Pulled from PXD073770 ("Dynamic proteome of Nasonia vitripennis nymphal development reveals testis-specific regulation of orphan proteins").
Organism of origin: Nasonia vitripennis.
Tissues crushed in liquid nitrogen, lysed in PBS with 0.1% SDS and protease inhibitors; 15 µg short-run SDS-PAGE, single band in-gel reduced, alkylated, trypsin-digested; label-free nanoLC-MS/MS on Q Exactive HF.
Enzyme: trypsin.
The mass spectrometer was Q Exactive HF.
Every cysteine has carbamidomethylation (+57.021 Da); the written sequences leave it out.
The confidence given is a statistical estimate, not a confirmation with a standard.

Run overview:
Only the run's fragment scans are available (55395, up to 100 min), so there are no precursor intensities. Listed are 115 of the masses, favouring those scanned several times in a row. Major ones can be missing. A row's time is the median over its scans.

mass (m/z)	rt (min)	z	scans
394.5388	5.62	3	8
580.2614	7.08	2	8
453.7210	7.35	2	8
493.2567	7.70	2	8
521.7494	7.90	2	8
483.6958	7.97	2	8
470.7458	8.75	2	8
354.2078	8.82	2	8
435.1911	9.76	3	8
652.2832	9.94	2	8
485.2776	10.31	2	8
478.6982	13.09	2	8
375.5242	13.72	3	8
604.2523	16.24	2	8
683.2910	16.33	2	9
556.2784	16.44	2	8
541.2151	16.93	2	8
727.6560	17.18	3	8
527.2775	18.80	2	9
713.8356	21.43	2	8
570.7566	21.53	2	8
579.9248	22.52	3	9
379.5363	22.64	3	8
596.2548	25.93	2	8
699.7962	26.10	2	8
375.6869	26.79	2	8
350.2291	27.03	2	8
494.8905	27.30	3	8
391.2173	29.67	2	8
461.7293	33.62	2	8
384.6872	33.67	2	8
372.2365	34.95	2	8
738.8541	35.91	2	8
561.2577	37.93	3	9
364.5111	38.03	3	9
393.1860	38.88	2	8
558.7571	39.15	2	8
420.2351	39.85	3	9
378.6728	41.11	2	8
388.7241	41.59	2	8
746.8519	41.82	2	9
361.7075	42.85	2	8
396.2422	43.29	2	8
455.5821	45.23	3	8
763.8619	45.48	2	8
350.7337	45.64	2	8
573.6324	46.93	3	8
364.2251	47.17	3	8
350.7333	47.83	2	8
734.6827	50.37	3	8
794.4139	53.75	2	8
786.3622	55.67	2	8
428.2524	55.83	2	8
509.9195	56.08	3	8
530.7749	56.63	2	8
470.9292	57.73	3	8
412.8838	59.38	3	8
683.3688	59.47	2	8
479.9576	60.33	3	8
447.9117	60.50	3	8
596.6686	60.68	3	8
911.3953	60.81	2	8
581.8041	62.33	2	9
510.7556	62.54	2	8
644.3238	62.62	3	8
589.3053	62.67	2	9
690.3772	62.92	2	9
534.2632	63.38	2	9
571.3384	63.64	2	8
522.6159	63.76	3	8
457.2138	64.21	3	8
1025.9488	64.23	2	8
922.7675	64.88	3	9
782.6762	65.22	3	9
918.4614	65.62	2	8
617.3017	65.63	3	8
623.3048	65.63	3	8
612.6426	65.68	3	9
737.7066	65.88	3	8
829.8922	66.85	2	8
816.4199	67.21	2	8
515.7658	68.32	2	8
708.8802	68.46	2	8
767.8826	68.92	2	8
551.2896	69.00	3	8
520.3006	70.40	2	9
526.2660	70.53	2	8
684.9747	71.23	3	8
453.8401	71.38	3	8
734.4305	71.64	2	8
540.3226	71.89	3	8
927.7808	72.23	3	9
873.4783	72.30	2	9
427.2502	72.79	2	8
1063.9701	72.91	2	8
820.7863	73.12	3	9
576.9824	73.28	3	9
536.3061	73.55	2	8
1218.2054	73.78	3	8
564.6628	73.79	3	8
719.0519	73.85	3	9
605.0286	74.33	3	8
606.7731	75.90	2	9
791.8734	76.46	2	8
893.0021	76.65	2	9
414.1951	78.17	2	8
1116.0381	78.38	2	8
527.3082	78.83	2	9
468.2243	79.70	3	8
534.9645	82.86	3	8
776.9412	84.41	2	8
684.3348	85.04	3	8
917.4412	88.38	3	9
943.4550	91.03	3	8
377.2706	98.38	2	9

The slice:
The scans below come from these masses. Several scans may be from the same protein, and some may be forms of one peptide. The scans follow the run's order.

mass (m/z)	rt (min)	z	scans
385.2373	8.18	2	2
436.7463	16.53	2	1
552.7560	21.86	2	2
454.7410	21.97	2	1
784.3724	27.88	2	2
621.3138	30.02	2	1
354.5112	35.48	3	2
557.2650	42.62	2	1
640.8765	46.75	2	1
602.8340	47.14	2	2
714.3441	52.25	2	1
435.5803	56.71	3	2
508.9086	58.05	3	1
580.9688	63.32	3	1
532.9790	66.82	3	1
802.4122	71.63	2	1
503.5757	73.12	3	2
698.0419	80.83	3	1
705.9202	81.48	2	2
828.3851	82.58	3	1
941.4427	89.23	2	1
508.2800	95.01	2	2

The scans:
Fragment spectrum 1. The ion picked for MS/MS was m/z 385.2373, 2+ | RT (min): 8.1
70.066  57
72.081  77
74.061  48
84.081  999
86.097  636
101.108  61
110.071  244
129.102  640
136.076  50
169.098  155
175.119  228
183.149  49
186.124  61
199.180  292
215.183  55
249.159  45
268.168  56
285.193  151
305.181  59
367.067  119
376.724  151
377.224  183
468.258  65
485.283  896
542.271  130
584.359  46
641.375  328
Candidate sequences:
1. KGVPVNR (99%)
Protein: Serine protease K12H4.7 (A0A7M7QNF4)
Annotation: 175.119 y1 | 485.283 y4 | 584.359 y5 | 641.375 y6 | 186.124 b2 | 285.193 b3 | 468.258 y4-NH3 | 169.098 b2-NH3 | 268.168 b3-NH3 | 101.108 a1 | 376.724 p-NH3^2+ | 70.066 imm(P) | 72.081 imm(V) | 84.081 imm(K-NH3)

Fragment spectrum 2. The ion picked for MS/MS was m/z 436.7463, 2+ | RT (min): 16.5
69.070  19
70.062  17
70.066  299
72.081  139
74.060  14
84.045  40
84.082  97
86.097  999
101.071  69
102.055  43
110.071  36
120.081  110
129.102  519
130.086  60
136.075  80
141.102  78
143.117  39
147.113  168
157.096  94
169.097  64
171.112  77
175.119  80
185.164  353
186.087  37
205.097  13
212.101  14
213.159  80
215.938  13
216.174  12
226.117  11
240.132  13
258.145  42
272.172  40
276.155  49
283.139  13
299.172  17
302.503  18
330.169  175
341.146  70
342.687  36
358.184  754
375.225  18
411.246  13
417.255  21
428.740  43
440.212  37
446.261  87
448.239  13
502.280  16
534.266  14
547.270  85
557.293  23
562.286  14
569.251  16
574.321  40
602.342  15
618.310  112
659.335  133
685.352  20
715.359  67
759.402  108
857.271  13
Candidate sequences:
1. IGQQGLEK (99%)
Protein: Serine protease K12H4.7 (A0A7M7QNF4)
Annotation: 147.113 y1 | 276.155 y2 | 446.261 y4 | 574.321 y5 | 759.402 y7 | 171.112 b2 | 299.172 b3 | 129.102 y1-H2O | 130.086 y1-NH3 | 258.145 y2-H2O | 557.293 y5-NH3 | 685.352 y6-NH3 | 342.687 y6-H2O^2+ | 143.117 a2 | 84.045 imm(E-H2O) | 84.082 imm(K-NH3) | 86.097 imm(L/I) | 101.071 imm(Q) | 102.055 imm(E)
Probably mixed in: GVPAGDVEK, 2+, precursor 436.23. Ions: 157.096 b2 | 375.225 y3 | 547.270 y5 | 618.310 y6 | 715.359 y7

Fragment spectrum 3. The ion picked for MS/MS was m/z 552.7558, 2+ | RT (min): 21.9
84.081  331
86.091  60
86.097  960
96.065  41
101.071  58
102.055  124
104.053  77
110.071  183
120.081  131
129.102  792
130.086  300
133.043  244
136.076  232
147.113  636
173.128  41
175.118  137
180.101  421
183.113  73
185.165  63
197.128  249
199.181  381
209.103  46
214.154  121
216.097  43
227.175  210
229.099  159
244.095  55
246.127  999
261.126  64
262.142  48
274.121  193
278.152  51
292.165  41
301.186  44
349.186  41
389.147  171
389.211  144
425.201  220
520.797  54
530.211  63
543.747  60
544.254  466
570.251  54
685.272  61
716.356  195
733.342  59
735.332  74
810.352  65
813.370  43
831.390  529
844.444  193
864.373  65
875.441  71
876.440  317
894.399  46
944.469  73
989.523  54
Candidate sequences:
1. CLDYKYDK (99%)
Protein: Serine protease K12H4.7 (A0A7M7QNF4)
Annotation: 147.113 y1 | 262.142 y2 | 425.201 y3 | 716.356 y5 | 831.390 y6 | 944.469 y7 | 274.121 b2 | 389.147 b3 | 129.102 y1-H2O | 130.086 y1-NH3 | 813.370 y6-H2O | 133.043 a1 | 246.127 a2 | 543.747 p-H2O^2+ | 292.165 int(YK) | 570.251 int(DYKY) | 84.081 imm(K-NH3) | 86.097 imm(L/I) | 136.076 imm(Y)

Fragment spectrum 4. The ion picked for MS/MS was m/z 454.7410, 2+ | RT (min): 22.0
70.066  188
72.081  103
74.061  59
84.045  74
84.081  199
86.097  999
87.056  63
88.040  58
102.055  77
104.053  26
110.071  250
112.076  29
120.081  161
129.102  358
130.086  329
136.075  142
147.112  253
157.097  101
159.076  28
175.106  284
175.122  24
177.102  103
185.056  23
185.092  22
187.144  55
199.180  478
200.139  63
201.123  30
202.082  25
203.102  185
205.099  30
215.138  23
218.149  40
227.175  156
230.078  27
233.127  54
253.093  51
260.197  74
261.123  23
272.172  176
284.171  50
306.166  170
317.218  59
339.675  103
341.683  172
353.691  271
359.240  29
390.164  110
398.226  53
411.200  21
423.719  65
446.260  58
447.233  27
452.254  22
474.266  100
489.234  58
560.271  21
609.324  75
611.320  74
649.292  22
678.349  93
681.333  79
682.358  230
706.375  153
Candidate sequences:
1. TTPYEVAK (99%)
Protein: threonine--tRNA ligase (A0A7M7HFP2)
Annotation: 147.112 y1 | 218.149 y2 | 317.218 y3 | 446.260 y4 | 609.324 y5 | 706.375 y6 | 353.691 y6^2+ | 203.102 b2 | 129.102 y1-H2O | 130.086 y1-NH3 | 200.139 y2-H2O | 201.123 y2-NH3 | 185.092 b2-H2O | 74.061 a1 | 175.106 a2 | 390.164 int(PYE) | 489.234 int(PYEV) | 560.271 int(PYEVA) | 70.066 imm(P) | 72.081 imm(V) | 84.045 imm(E-H2O) | 84.081 imm(K-NH3) | 102.055 imm(E) | 136.075 imm(Y)

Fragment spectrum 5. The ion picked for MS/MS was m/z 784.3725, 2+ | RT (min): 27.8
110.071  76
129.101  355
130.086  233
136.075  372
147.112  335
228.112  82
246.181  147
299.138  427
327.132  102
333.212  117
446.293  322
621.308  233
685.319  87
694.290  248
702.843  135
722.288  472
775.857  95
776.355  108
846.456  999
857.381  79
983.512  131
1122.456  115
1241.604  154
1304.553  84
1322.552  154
Candidate sequences:
1. YYGNSHPTSDLSVK (99%)
Protein: Serine protease K12H4.7 (A0A7M7QNF4)
Annotation: 147.112 y1 | 246.181 y2 | 333.212 y3 | 446.293 y4 | 846.456 y8 | 983.512 y9 | 1241.604 y12 | 621.308 y12^2+ | 702.843 y13^2+ | 327.132 b2 | 722.288 b6 | 1122.456 b10 | 1322.552 b12 | 129.101 y1-H2O | 130.086 y1-NH3 | 1304.553 b12-H2O | 299.138 a2 | 694.290 a6 | 775.857 p-NH3^2+ | 110.071 imm(H) | 136.075 imm(Y) | 776.355 p-NH3^2+ iso1

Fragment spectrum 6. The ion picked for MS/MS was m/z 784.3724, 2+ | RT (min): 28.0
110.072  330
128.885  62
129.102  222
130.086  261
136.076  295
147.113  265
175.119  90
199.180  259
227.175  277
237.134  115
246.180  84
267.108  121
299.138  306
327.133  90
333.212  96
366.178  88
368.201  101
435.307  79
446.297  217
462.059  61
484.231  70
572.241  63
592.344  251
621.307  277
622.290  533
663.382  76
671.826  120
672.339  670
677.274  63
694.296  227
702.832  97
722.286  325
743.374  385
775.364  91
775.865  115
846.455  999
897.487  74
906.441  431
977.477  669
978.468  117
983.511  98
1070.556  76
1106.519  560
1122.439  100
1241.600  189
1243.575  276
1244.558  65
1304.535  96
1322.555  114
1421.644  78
The same precursor as scan 5 and at about the same time. Shared peaks include that scan's y2, y3, y4, y8, y9, y12, y12^2+ and y13^2+.
Candidate sequences:
1. YYGNSHPTSDLSVK (99%)
Protein: Serine protease K12H4.7 (A0A7M7QNF4)
Annotation: 147.113 y1 | 246.180 y2 | 333.212 y3 | 446.297 y4 | 846.455 y8 | 983.511 y9 | 1070.556 y10 | 1241.600 y12 | 621.307 y12^2+ | 702.832 y13^2+ | 327.133 b2 | 722.286 b6 | 1122.439 b10 | 1322.555 b12 | 1421.644 b13 | 129.102 y1-H2O | 130.086 y1-NH3 | 1304.535 b12-H2O | 299.138 a2 | 694.296 a6 | 775.364 p-H2O^2+ | 775.865 p-NH3^2+ | 110.072 imm(H) | 136.076 imm(Y)
Probably mixed in: IIVHEAYAPAQSNR, 2+, precursor 784.91. Ions: 175.119 y1 | 227.175 b2 | 592.344 b5 | 663.382 b6 | 672.339 y6 | 743.374 y7 | 906.441 y8 | 977.477 y9 | 1106.519 y10 | 1243.575 y11

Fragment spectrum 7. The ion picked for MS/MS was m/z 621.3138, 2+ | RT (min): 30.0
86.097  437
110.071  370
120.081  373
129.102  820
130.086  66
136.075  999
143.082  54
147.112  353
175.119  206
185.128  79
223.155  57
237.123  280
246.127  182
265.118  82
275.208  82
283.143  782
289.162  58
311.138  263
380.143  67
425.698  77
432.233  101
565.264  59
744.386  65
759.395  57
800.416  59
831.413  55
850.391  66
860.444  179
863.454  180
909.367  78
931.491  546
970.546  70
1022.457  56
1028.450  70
Candidate sequences:
1. YFATSAYYKK (99%)
Protein: Serine protease K12H4.7 (A0A7M7QNF4)
Annotation: 147.112 y1 | 275.208 y2 | 759.395 y6 | 860.444 y7 | 931.491 y8 | 311.138 b2 | 129.102 y1-H2O | 130.086 y1-NH3 | 283.143 a2 | 120.081 imm(F) | 136.075 imm(Y)

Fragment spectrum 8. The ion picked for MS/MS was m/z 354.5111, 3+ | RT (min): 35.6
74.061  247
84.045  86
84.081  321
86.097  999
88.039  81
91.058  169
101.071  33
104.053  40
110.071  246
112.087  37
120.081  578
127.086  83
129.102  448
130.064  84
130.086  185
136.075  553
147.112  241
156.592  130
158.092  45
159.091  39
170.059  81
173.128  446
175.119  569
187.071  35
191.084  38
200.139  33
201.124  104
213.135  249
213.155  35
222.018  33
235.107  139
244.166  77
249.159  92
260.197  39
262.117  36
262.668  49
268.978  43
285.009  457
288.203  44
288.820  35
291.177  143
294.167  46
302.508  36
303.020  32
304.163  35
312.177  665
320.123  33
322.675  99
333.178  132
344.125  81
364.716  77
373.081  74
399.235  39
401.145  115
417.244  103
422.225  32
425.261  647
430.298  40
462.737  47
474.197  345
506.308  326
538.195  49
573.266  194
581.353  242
Candidate sequences:
1. M(+15.99)ADFGVLHR (99%)
Protein: threonine--tRNA ligase (A0A7M7HFP2)
Annotation: 175.119 y1 | 312.177 y2 | 156.592 y2^2+ | 425.261 y3 | 213.135 y3^2+ | 262.668 y4^2+ | 581.353 y5 | 291.177 y5^2+ | 364.716 y6^2+ | 422.225 y7^2+ | 538.195 b5 | 158.092 y1-NH3 | 294.167 y2-H2O | 474.197 b5-CH4SO | 573.266 b6-CH4SO | 191.084 a2 | 333.178 p-CH4SO^3+ | 187.071 int(AD) | 304.163 int(FGV) | 320.123 int(DFG) | 86.097 imm(L/I) | 88.039 imm(D) | 104.053 imm(M) | 110.071 imm(H) | 112.087 imm(R-NH3) | 120.081 imm(F)

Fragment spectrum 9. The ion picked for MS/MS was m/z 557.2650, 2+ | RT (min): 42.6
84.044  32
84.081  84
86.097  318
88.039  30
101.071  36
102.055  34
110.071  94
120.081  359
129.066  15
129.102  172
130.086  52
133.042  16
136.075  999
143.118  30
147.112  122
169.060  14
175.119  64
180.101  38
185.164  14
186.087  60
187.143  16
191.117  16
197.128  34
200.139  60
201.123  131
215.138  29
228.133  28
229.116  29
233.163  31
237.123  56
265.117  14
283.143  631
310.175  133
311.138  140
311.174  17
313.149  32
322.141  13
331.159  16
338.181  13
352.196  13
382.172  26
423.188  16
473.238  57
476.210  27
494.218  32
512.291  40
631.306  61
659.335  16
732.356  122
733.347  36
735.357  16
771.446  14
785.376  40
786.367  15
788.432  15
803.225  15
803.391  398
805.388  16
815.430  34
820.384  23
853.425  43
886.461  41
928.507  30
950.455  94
Relative to scan 7, the neutral mass is about 128.10 Da lighter. The peaks in common include scan 7's b2 and y1. Shifted by that mass: that scan's y6 to 631.306 (y5 here), y7 to 732.356 (y6 here), y8 to 803.391 (y7 here).
Candidate sequences:
1. YFATSAYYK (99%)
Protein: Serine protease K12H4.7 (A0A7M7QNF4)
Annotation: 147.112 y1 | 310.175 y2 | 473.238 y3 | 631.306 y5 | 732.356 y6 | 803.391 y7 | 950.455 y8 | 311.138 b2 | 382.172 b3 | 129.102 y1-H2O | 130.086 y1-NH3 | 785.376 y7-H2O | 786.367 y7-NH3 | 283.143 a2 | 322.141 int(SAY) | 331.159 int(ATSA) | 423.188 int(TSAY) | 84.081 imm(K-NH3) | 120.081 imm(F) | 136.075 imm(Y)

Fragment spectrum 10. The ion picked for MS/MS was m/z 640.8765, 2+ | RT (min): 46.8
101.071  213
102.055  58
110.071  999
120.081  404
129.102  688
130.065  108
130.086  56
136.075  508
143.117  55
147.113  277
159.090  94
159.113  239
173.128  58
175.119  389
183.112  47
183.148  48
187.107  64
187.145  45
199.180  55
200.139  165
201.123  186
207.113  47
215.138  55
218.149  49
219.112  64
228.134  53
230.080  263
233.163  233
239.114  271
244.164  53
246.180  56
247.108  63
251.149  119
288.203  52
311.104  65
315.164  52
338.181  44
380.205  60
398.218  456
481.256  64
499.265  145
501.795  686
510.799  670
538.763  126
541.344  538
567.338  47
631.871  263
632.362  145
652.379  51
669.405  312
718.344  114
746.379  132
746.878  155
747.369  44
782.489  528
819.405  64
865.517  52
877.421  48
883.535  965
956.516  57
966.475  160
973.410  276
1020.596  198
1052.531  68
Candidate sequences:
1. FLHTLQPGVIR (99%)
Protein: Serine protease K12H4.7 (A0A7M7QNF4)
Annotation: 175.119 y1 | 288.203 y2 | 541.344 y5 | 669.405 y6 | 782.489 y7 | 883.535 y8 | 1020.596 y9 | 510.799 y9^2+ | 567.338 y10^2+ | 398.218 b3 | 499.265 b4 | 652.379 y6-NH3 | 865.517 y8-H2O | 501.795 y9-H2O^2+ | 380.205 b3-H2O | 481.256 b4-H2O | 233.163 a2 | 631.871 p-H2O^2+ | 632.362 p-NH3^2+ | 187.145 int(TL-CO) | 215.138 int(TL) | 239.114 int(HT) | 251.149 int(LH) | 101.071 imm(Q) | 110.071 imm(H) | 120.081 imm(F)

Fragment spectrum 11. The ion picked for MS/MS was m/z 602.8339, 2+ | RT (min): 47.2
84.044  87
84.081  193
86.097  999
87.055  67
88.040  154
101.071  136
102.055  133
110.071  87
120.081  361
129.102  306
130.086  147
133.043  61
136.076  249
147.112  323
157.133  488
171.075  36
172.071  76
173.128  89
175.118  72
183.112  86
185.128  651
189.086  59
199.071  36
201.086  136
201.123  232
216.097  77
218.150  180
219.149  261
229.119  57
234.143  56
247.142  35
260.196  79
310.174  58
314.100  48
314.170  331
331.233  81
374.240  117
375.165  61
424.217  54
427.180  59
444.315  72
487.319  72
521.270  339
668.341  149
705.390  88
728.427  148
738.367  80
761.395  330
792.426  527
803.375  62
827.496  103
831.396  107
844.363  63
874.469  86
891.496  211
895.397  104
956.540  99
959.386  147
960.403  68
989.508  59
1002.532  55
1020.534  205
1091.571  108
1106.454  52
Candidate sequences:
1. LAEVSNM(+15.99)LLAK (99%)
Protein: Serine protease K12H4.7 (A0A7M7QNF4)
Annotation: 147.112 y1 | 218.150 y2 | 331.233 y3 | 444.315 y4 | 705.390 y6 | 792.426 y7 | 891.496 y8 | 1020.534 y9 | 1091.571 y10 | 185.128 b2 | 314.170 b3 | 129.102 y1-H2O | 130.086 y1-NH3 | 201.123 y2-NH3 | 728.427 y7-CH4SO | 827.496 y8-CH4SO | 874.469 y8-NH3 | 956.540 y9-CH4SO | 1002.532 y9-H2O | 157.133 a2 | 201.086 int(AE) | 229.119 int(EV) | 84.044 imm(E-H2O) | 84.081 imm(K-NH3) | 86.097 imm(L/I) | 87.055 imm(N) | 102.055 imm(E)

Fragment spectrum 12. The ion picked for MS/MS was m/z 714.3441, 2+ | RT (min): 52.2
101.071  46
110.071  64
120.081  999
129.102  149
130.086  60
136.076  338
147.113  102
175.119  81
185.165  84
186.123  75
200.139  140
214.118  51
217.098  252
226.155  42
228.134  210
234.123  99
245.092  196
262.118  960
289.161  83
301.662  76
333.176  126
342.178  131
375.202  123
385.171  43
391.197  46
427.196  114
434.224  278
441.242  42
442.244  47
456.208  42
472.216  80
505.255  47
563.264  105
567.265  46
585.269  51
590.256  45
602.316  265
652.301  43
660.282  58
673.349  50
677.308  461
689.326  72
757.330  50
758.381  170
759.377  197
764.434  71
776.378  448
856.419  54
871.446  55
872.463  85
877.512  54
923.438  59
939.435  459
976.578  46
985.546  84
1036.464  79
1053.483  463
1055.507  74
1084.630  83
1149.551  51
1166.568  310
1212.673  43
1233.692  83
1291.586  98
Candidate sequences:
1. FNLNYVNETGEK (99%)
Protein: threonine--tRNA ligase (A0A7M7HFP2)
Annotation: 147.113 y1 | 333.176 y3 | 434.224 y4 | 563.264 y5 | 677.308 y6 | 776.378 y7 | 939.435 y8 | 1053.483 y9 | 1166.568 y10 | 262.118 b2 | 375.202 b3 | 652.301 b5 | 129.102 y1-H2O | 130.086 y1-NH3 | 660.282 y6-NH3 | 1036.464 y9-NH3 | 245.092 b2-NH3 | 472.216 b4-NH3 | 234.123 a2 | 186.123 int(VN-CO) | 200.139 int(NL-CO) | 214.118 int(VN) | 228.134 int(NL) | 342.178 int(NLN) | 391.197 int(LNY) | 120.081 imm(F) | 136.076 imm(Y)

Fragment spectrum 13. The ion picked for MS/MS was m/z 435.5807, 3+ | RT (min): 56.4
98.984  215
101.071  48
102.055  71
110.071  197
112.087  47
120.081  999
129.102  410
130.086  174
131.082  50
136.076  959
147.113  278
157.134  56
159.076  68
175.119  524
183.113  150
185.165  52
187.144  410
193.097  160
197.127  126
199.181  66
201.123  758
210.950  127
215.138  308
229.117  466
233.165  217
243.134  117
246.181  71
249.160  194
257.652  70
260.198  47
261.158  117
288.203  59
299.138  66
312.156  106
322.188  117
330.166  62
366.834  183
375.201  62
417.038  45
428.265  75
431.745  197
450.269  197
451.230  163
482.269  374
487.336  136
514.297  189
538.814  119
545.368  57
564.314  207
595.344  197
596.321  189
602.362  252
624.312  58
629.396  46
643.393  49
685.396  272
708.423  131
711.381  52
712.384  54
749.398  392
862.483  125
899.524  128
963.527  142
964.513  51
Candidate sequences:
1. IDITIM(+15.99)DALKR (99%)
Protein: threonine--tRNA ligase (A0A7M7HFP2)
Annotation: 175.119 y1 | 487.336 y4 | 602.362 y5 | 749.398 y6 | 375.201 y6^2+ | 862.483 y7 | 431.745 y7^2+ | 963.527 y8 | 482.269 y8^2+ | 538.814 y9^2+ | 596.321 y10^2+ | 229.117 b2 | 685.396 y6-CH4SO | 450.269 y8-CH4SO^2+ | 201.123 a2 | 312.156 int(DIT-H2O) | 330.166 int(DIT) | 112.087 imm(R-NH3)

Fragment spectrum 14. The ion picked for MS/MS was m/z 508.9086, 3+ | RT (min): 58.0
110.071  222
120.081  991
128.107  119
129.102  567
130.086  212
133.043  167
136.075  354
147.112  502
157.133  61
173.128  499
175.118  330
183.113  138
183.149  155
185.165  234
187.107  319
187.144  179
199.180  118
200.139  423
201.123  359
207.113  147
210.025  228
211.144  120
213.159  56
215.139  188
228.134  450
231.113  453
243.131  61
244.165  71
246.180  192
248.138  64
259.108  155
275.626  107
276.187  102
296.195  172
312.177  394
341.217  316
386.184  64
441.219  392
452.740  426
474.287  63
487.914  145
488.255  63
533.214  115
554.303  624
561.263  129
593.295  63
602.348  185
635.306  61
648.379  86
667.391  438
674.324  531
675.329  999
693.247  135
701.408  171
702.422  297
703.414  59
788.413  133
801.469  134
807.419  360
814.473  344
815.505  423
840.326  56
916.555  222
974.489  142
Candidate sequences:
1. QFGAM(+15.99)CFLLEHR (99%)
Protein: Serine protease K12H4.7 (A0A7M7QNF4)
Annotation: 175.118 y1 | 312.177 y2 | 441.219 y3 | 554.303 y4 | 667.391 y5 | 974.489 y7 | 561.263 y8^2+ | 259.108 b2-NH3 | 386.184 b4-H2O | 533.214 b5-H2O | 693.247 b6-H2O | 248.138 a2 | 110.071 imm(H) | 120.081 imm(F) | 133.043 imm(C(cam))

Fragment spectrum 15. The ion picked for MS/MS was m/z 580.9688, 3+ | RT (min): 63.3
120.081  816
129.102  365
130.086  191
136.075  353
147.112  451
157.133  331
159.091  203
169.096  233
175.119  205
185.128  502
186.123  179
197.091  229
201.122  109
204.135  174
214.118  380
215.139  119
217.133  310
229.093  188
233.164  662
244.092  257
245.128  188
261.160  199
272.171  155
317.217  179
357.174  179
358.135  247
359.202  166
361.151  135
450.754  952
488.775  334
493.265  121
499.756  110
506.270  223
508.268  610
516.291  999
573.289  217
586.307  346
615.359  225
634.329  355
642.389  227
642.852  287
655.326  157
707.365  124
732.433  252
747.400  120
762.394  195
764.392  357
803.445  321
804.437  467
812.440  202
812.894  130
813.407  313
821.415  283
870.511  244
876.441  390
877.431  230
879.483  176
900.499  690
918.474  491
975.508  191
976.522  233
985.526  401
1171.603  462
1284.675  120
Candidate sequences:
1. VNNELWDLDRPLEK (99%)
Protein: threonine--tRNA ligase (A0A7M7HFP2)
Annotation: 147.112 y1 | 642.389 y5 | 870.511 y7 | 985.526 y8 | 493.265 y8^2+ | 1171.603 y9 | 586.307 y9^2+ | 1284.675 y10 | 642.852 y10^2+ | 707.365 y11^2+ | 764.392 y12^2+ | 821.415 y13^2+ | 214.118 b2 | 129.102 y1-H2O | 130.086 y1-NH3 | 634.329 y10-NH3^2+ | 812.894 y13-NH3^2+ | 197.091 b2-NH3 | 186.123 a2 | 357.174 int(NEL) | 358.135 int(NNE) | 159.091 imm(W)
Probably mixed in: FPNGLQFPSR, 2+, precursor 581.80. Ions: 175.119 y1 | 245.128 b2 | 359.202 y3 | 506.270 y4 | 804.437 y7 | 918.474 y8

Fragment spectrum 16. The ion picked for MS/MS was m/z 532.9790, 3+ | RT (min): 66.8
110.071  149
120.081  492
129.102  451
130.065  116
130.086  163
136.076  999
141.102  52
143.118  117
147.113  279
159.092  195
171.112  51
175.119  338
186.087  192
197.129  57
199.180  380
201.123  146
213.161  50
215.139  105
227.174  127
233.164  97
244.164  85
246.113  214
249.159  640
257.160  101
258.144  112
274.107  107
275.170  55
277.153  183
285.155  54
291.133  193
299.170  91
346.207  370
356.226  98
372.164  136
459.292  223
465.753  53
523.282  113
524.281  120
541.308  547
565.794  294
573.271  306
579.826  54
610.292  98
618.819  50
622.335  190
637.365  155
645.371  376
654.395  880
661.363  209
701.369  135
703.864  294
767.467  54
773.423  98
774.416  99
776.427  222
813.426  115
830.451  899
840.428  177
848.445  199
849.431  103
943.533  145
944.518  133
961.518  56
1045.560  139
Candidate sequences:
1. KQVGQLIGQWLAQK (99%)
Protein: Serine protease K12H4.7 (A0A7M7QNF4)
Annotation: 147.113 y1 | 275.170 y2 | 346.207 y3 | 459.292 y4 | 645.371 y5 | 773.423 y6 | 830.451 y7 | 943.533 y8 | 257.160 b2 | 356.226 b3 | 541.308 b5 | 654.395 b6 | 129.102 y1-H2O | 130.086 y1-NH3 | 258.144 y2-NH3 | 813.426 y7-NH3 | 524.281 b5-NH3 | 637.365 b6-NH3 | 143.118 int(IG-CO) | 171.112 int(IG) | 186.087 int(GQ) | 199.180 int(LI-CO) | 227.174 int(LI) | 285.155 int(QVG) | 299.170 int(GQL) | 372.164 int(GQW) | 159.092 imm(W)

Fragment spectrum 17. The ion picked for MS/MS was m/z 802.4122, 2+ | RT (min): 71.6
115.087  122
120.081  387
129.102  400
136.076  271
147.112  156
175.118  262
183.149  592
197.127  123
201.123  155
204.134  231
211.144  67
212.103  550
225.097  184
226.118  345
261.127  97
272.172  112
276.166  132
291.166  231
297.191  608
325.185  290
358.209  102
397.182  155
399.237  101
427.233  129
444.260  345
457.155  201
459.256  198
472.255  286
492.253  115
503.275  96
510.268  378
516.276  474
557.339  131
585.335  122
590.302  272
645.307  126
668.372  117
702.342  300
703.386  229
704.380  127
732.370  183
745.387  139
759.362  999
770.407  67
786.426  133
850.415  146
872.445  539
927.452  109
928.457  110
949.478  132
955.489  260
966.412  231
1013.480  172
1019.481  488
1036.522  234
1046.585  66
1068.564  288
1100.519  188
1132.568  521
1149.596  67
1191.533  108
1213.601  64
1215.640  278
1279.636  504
Candidate sequences:
1. GGPIFLM(+15.99)IGGEGPASGK (99%)
Protein: Serine protease K12H4.7 (A0A7M7QNF4)
Annotation: 147.112 y1 | 204.134 y2 | 291.166 y3 | 459.256 y5 | 516.276 y6 | 702.342 y8 | 759.362 y9 | 872.445 y10 | 1019.481 y11 | 1132.568 y12 | 1279.636 y13 | 745.387 y15^2+ | 212.103 b3 | 325.185 b4 | 472.255 b5 | 585.335 b6 | 732.370 b7 | 129.102 y1-H2O | 955.489 y11-CH4SO | 1068.564 y12-CH4SO | 1215.640 y13-CH4SO | 668.372 b7-CH4SO | 297.191 a4 | 444.260 a5 | 557.339 a6 | 704.380 a7 | 770.407 p-CH4SO^2+ | 183.149 int(PI-CO) | 211.144 int(PI) | 226.118 int(GPA) | 261.127 int(LM(+15.99)) | 358.209 int(PIF) | 120.081 imm(F)

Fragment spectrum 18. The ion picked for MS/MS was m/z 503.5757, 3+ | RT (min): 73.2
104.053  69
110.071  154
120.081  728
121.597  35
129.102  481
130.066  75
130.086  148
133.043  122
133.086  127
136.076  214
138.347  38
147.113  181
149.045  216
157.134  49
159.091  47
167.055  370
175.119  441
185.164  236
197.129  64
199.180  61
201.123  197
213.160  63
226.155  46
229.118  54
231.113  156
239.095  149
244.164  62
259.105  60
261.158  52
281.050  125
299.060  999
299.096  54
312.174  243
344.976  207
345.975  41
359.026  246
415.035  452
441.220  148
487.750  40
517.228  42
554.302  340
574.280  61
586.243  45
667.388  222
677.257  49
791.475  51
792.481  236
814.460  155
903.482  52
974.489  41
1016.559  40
Relative to scan 14, the neutral mass is about 16.00 Da lighter. The peaks in common include that scan's y1, y2, y3, y4, y5 and y7.
Candidate sequences:
1. QFGAMCFLLEHR (99%)
Protein: Serine protease K12H4.7 (A0A7M7QNF4)
Annotation: 175.119 y1 | 312.174 y2 | 441.220 y3 | 554.302 y4 | 667.388 y5 | 814.460 y6 | 974.489 y7 | 487.750 y7^2+ | 259.105 b2-NH3 | 517.228 b5-H2O | 677.257 b6-H2O | 104.053 imm(M) | 110.071 imm(H) | 120.081 imm(F) | 133.043 imm(C(cam))

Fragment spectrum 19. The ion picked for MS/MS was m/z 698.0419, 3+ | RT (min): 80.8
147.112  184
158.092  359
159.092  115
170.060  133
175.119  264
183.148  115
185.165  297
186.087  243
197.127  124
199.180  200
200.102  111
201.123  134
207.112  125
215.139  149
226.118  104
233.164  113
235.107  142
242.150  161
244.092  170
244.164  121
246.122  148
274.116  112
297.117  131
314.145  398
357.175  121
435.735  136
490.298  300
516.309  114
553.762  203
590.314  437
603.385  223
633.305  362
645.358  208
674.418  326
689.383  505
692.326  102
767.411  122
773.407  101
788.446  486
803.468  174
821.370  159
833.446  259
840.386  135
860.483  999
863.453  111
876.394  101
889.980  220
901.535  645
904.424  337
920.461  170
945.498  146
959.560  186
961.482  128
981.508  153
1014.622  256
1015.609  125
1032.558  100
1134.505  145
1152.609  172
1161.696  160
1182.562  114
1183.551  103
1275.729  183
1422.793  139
Candidate sequences:
1. NAQLDQFNFILVVGEKEK (99%)
Protein: threonine--tRNA ligase (A0A7M7HFP2)
Annotation: 147.112 y1 | 590.314 y5 | 689.383 y6 | 788.446 y7 | 901.535 y8 | 1014.622 y9 | 1161.696 y10 | 1275.729 y11 | 1422.793 y12 | 833.446 y14^2+ | 889.980 y15^2+ | 186.087 b2 | 314.145 b3 | 767.411 y13-NH3^2+ | 945.498 y16-NH3^2+ | 297.117 b3-NH3 | 158.092 a2 | 357.175 int(QLD)

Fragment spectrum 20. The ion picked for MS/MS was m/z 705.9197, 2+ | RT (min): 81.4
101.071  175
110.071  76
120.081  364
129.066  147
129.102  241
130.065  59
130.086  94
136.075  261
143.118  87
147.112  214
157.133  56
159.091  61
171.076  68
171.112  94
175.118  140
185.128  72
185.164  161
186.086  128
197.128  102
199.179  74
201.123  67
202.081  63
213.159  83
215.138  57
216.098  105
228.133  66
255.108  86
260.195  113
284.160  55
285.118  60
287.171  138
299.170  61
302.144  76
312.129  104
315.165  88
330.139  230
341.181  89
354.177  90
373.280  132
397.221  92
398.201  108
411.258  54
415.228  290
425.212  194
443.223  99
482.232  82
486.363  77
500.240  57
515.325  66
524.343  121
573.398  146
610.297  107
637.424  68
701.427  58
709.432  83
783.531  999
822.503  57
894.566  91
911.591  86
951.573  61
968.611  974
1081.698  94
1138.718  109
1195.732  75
Candidate sequences: no peptide assigned

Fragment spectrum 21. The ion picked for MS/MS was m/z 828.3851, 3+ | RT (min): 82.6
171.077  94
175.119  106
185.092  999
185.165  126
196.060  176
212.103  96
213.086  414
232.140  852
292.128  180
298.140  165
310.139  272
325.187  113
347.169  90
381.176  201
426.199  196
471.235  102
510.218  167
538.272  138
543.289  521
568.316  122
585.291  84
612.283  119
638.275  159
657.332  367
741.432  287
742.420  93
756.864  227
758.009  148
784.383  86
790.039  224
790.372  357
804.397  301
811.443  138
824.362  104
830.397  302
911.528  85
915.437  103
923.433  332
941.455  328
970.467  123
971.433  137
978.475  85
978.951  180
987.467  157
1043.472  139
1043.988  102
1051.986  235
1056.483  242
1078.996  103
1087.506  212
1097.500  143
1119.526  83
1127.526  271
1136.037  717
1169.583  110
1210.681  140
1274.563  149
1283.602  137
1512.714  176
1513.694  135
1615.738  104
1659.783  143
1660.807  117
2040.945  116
Candidate sequences:
1. DPPAEQWFTQNLDHFNPVDGR (99%)
Protein: Serine protease K12H4.7 (A0A7M7QNF4)
Annotation: 175.119 y1 | 232.140 y2 | 347.169 y3 | 543.289 y5 | 657.332 y6 | 804.397 y7 | 941.455 y8 | 471.235 y8^2+ | 1056.483 y9 | 1169.583 y10 | 585.291 y10^2+ | 1283.602 y11 | 1512.714 y13 | 756.864 y13^2+ | 1659.783 y14 | 830.397 y14^2+ | 923.433 y15^2+ | 987.467 y16^2+ | 1051.986 y17^2+ | 1087.506 y18^2+ | 1136.037 y19^2+ | 790.039 y20^3+ | 213.086 b2 | 310.139 b3 | 381.176 b4 | 510.218 b5 | 638.275 b6 | 824.362 b7 | 971.433 b8 | 978.475 y16-H2O^2+ | 978.951 y16-NH3^2+ | 1043.472 y17-NH3^2+ | 1078.996 y18-NH3^2+ | 1127.526 y19-NH3^2+ | 292.128 b3-H2O | 185.092 a2 | 212.103 int(NP) | 298.140 int(PAE) | 426.199 int(PAEQ) | 790.372 y20^3+ iso1

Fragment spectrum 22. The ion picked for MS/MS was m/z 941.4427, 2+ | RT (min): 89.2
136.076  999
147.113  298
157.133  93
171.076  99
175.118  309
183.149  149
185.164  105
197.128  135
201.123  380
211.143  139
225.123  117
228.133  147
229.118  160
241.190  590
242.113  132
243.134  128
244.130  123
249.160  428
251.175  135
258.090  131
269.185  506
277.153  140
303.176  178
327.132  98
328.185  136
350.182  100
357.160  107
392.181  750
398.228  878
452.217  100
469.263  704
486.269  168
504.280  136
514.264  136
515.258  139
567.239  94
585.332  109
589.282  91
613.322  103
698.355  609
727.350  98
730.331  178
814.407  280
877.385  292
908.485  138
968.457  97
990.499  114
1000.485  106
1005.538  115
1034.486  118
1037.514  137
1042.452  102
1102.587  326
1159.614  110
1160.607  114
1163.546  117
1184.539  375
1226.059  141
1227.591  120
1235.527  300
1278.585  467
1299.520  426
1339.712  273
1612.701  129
Candidate sequences: none found

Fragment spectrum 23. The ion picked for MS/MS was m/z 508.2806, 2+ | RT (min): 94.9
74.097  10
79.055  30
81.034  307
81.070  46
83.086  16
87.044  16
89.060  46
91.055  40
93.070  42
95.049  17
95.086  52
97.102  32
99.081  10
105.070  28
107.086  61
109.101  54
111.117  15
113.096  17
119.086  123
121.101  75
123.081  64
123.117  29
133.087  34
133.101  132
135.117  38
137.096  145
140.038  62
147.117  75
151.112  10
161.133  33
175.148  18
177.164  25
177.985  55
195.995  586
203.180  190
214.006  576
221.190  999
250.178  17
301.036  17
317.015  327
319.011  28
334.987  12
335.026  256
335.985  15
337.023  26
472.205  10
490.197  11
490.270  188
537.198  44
Candidate sequences: unknown

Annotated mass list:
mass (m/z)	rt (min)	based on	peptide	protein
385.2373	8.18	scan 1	KGVPVNR	Serine protease K12H4.7 (A0A7M7QNF4)
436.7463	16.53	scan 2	IGQQGLEK	Serine protease K12H4.7 (A0A7M7QNF4)
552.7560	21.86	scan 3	CLDYKYDK	Serine protease K12H4.7 (A0A7M7QNF4)
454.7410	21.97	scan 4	TTPYEVAK	threonine--tRNA ligase (A0A7M7HFP2)
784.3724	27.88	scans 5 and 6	YYGNSHPTSDLSVK	Serine protease K12H4.7 (A0A7M7QNF4)
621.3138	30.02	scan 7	YFATSAYYKK	Serine protease K12H4.7 (A0A7M7QNF4)
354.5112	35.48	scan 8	M(+15.99)ADFGVLHR	threonine--tRNA ligase (A0A7M7HFP2)
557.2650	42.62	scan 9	YFATSAYYK	Serine protease K12H4.7 (A0A7M7QNF4)
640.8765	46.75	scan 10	FLHTLQPGVIR	Serine protease K12H4.7 (A0A7M7QNF4)
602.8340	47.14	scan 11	LAEVSNM(+15.99)LLAK	Serine protease K12H4.7 (A0A7M7QNF4)
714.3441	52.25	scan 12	FNLNYVNETGEK	threonine--tRNA ligase (A0A7M7HFP2)
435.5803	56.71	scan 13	IDITIM(+15.99)DALKR	threonine--tRNA ligase (A0A7M7HFP2)
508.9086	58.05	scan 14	QFGAM(+15.99)CFLLEHR	Serine protease K12H4.7 (A0A7M7QNF4)
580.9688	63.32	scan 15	VNNELWDLDRPLEK	threonine--tRNA ligase (A0A7M7HFP2)
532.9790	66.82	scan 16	KQVGQLIGQWLAQK	Serine protease K12H4.7 (A0A7M7QNF4)
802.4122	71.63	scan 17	GGPIFLM(+15.99)IGGEGPASGK	Serine protease K12H4.7 (A0A7M7QNF4)
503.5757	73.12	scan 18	QFGAMCFLLEHR	Serine protease K12H4.7 (A0A7M7QNF4)
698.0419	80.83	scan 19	NAQLDQFNFILVVGEKEK	threonine--tRNA ligase (A0A7M7HFP2)
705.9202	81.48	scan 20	unknown	-
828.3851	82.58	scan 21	DPPAEQWFTQNLDHFNPVDGR	Serine protease K12H4.7 (A0A7M7QNF4)
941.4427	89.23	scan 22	unknown	-
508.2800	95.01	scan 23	unknown	-

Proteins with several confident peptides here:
- Scans 1, 2, 3, 5, 6, 7, 9, 10, 11, 14, 16, 17, 18 and 21: 12 peptides of Serine protease K12H4.7 (A0A7M7QNF4). These scans cover residues 43-63, 69-95, 108-133, 242-249, 308-325, 330-337, 400-410 and 480-493 of its 493 residues.
- Scans 4, 8, 12, 13, 15 and 19: 6 peptides of threonine--tRNA ligase (A0A7M7HFP2). These scans cover residues 97-104, 119-132, 432-440, 542-552, 569-580 and 661-678 of its 720 residues.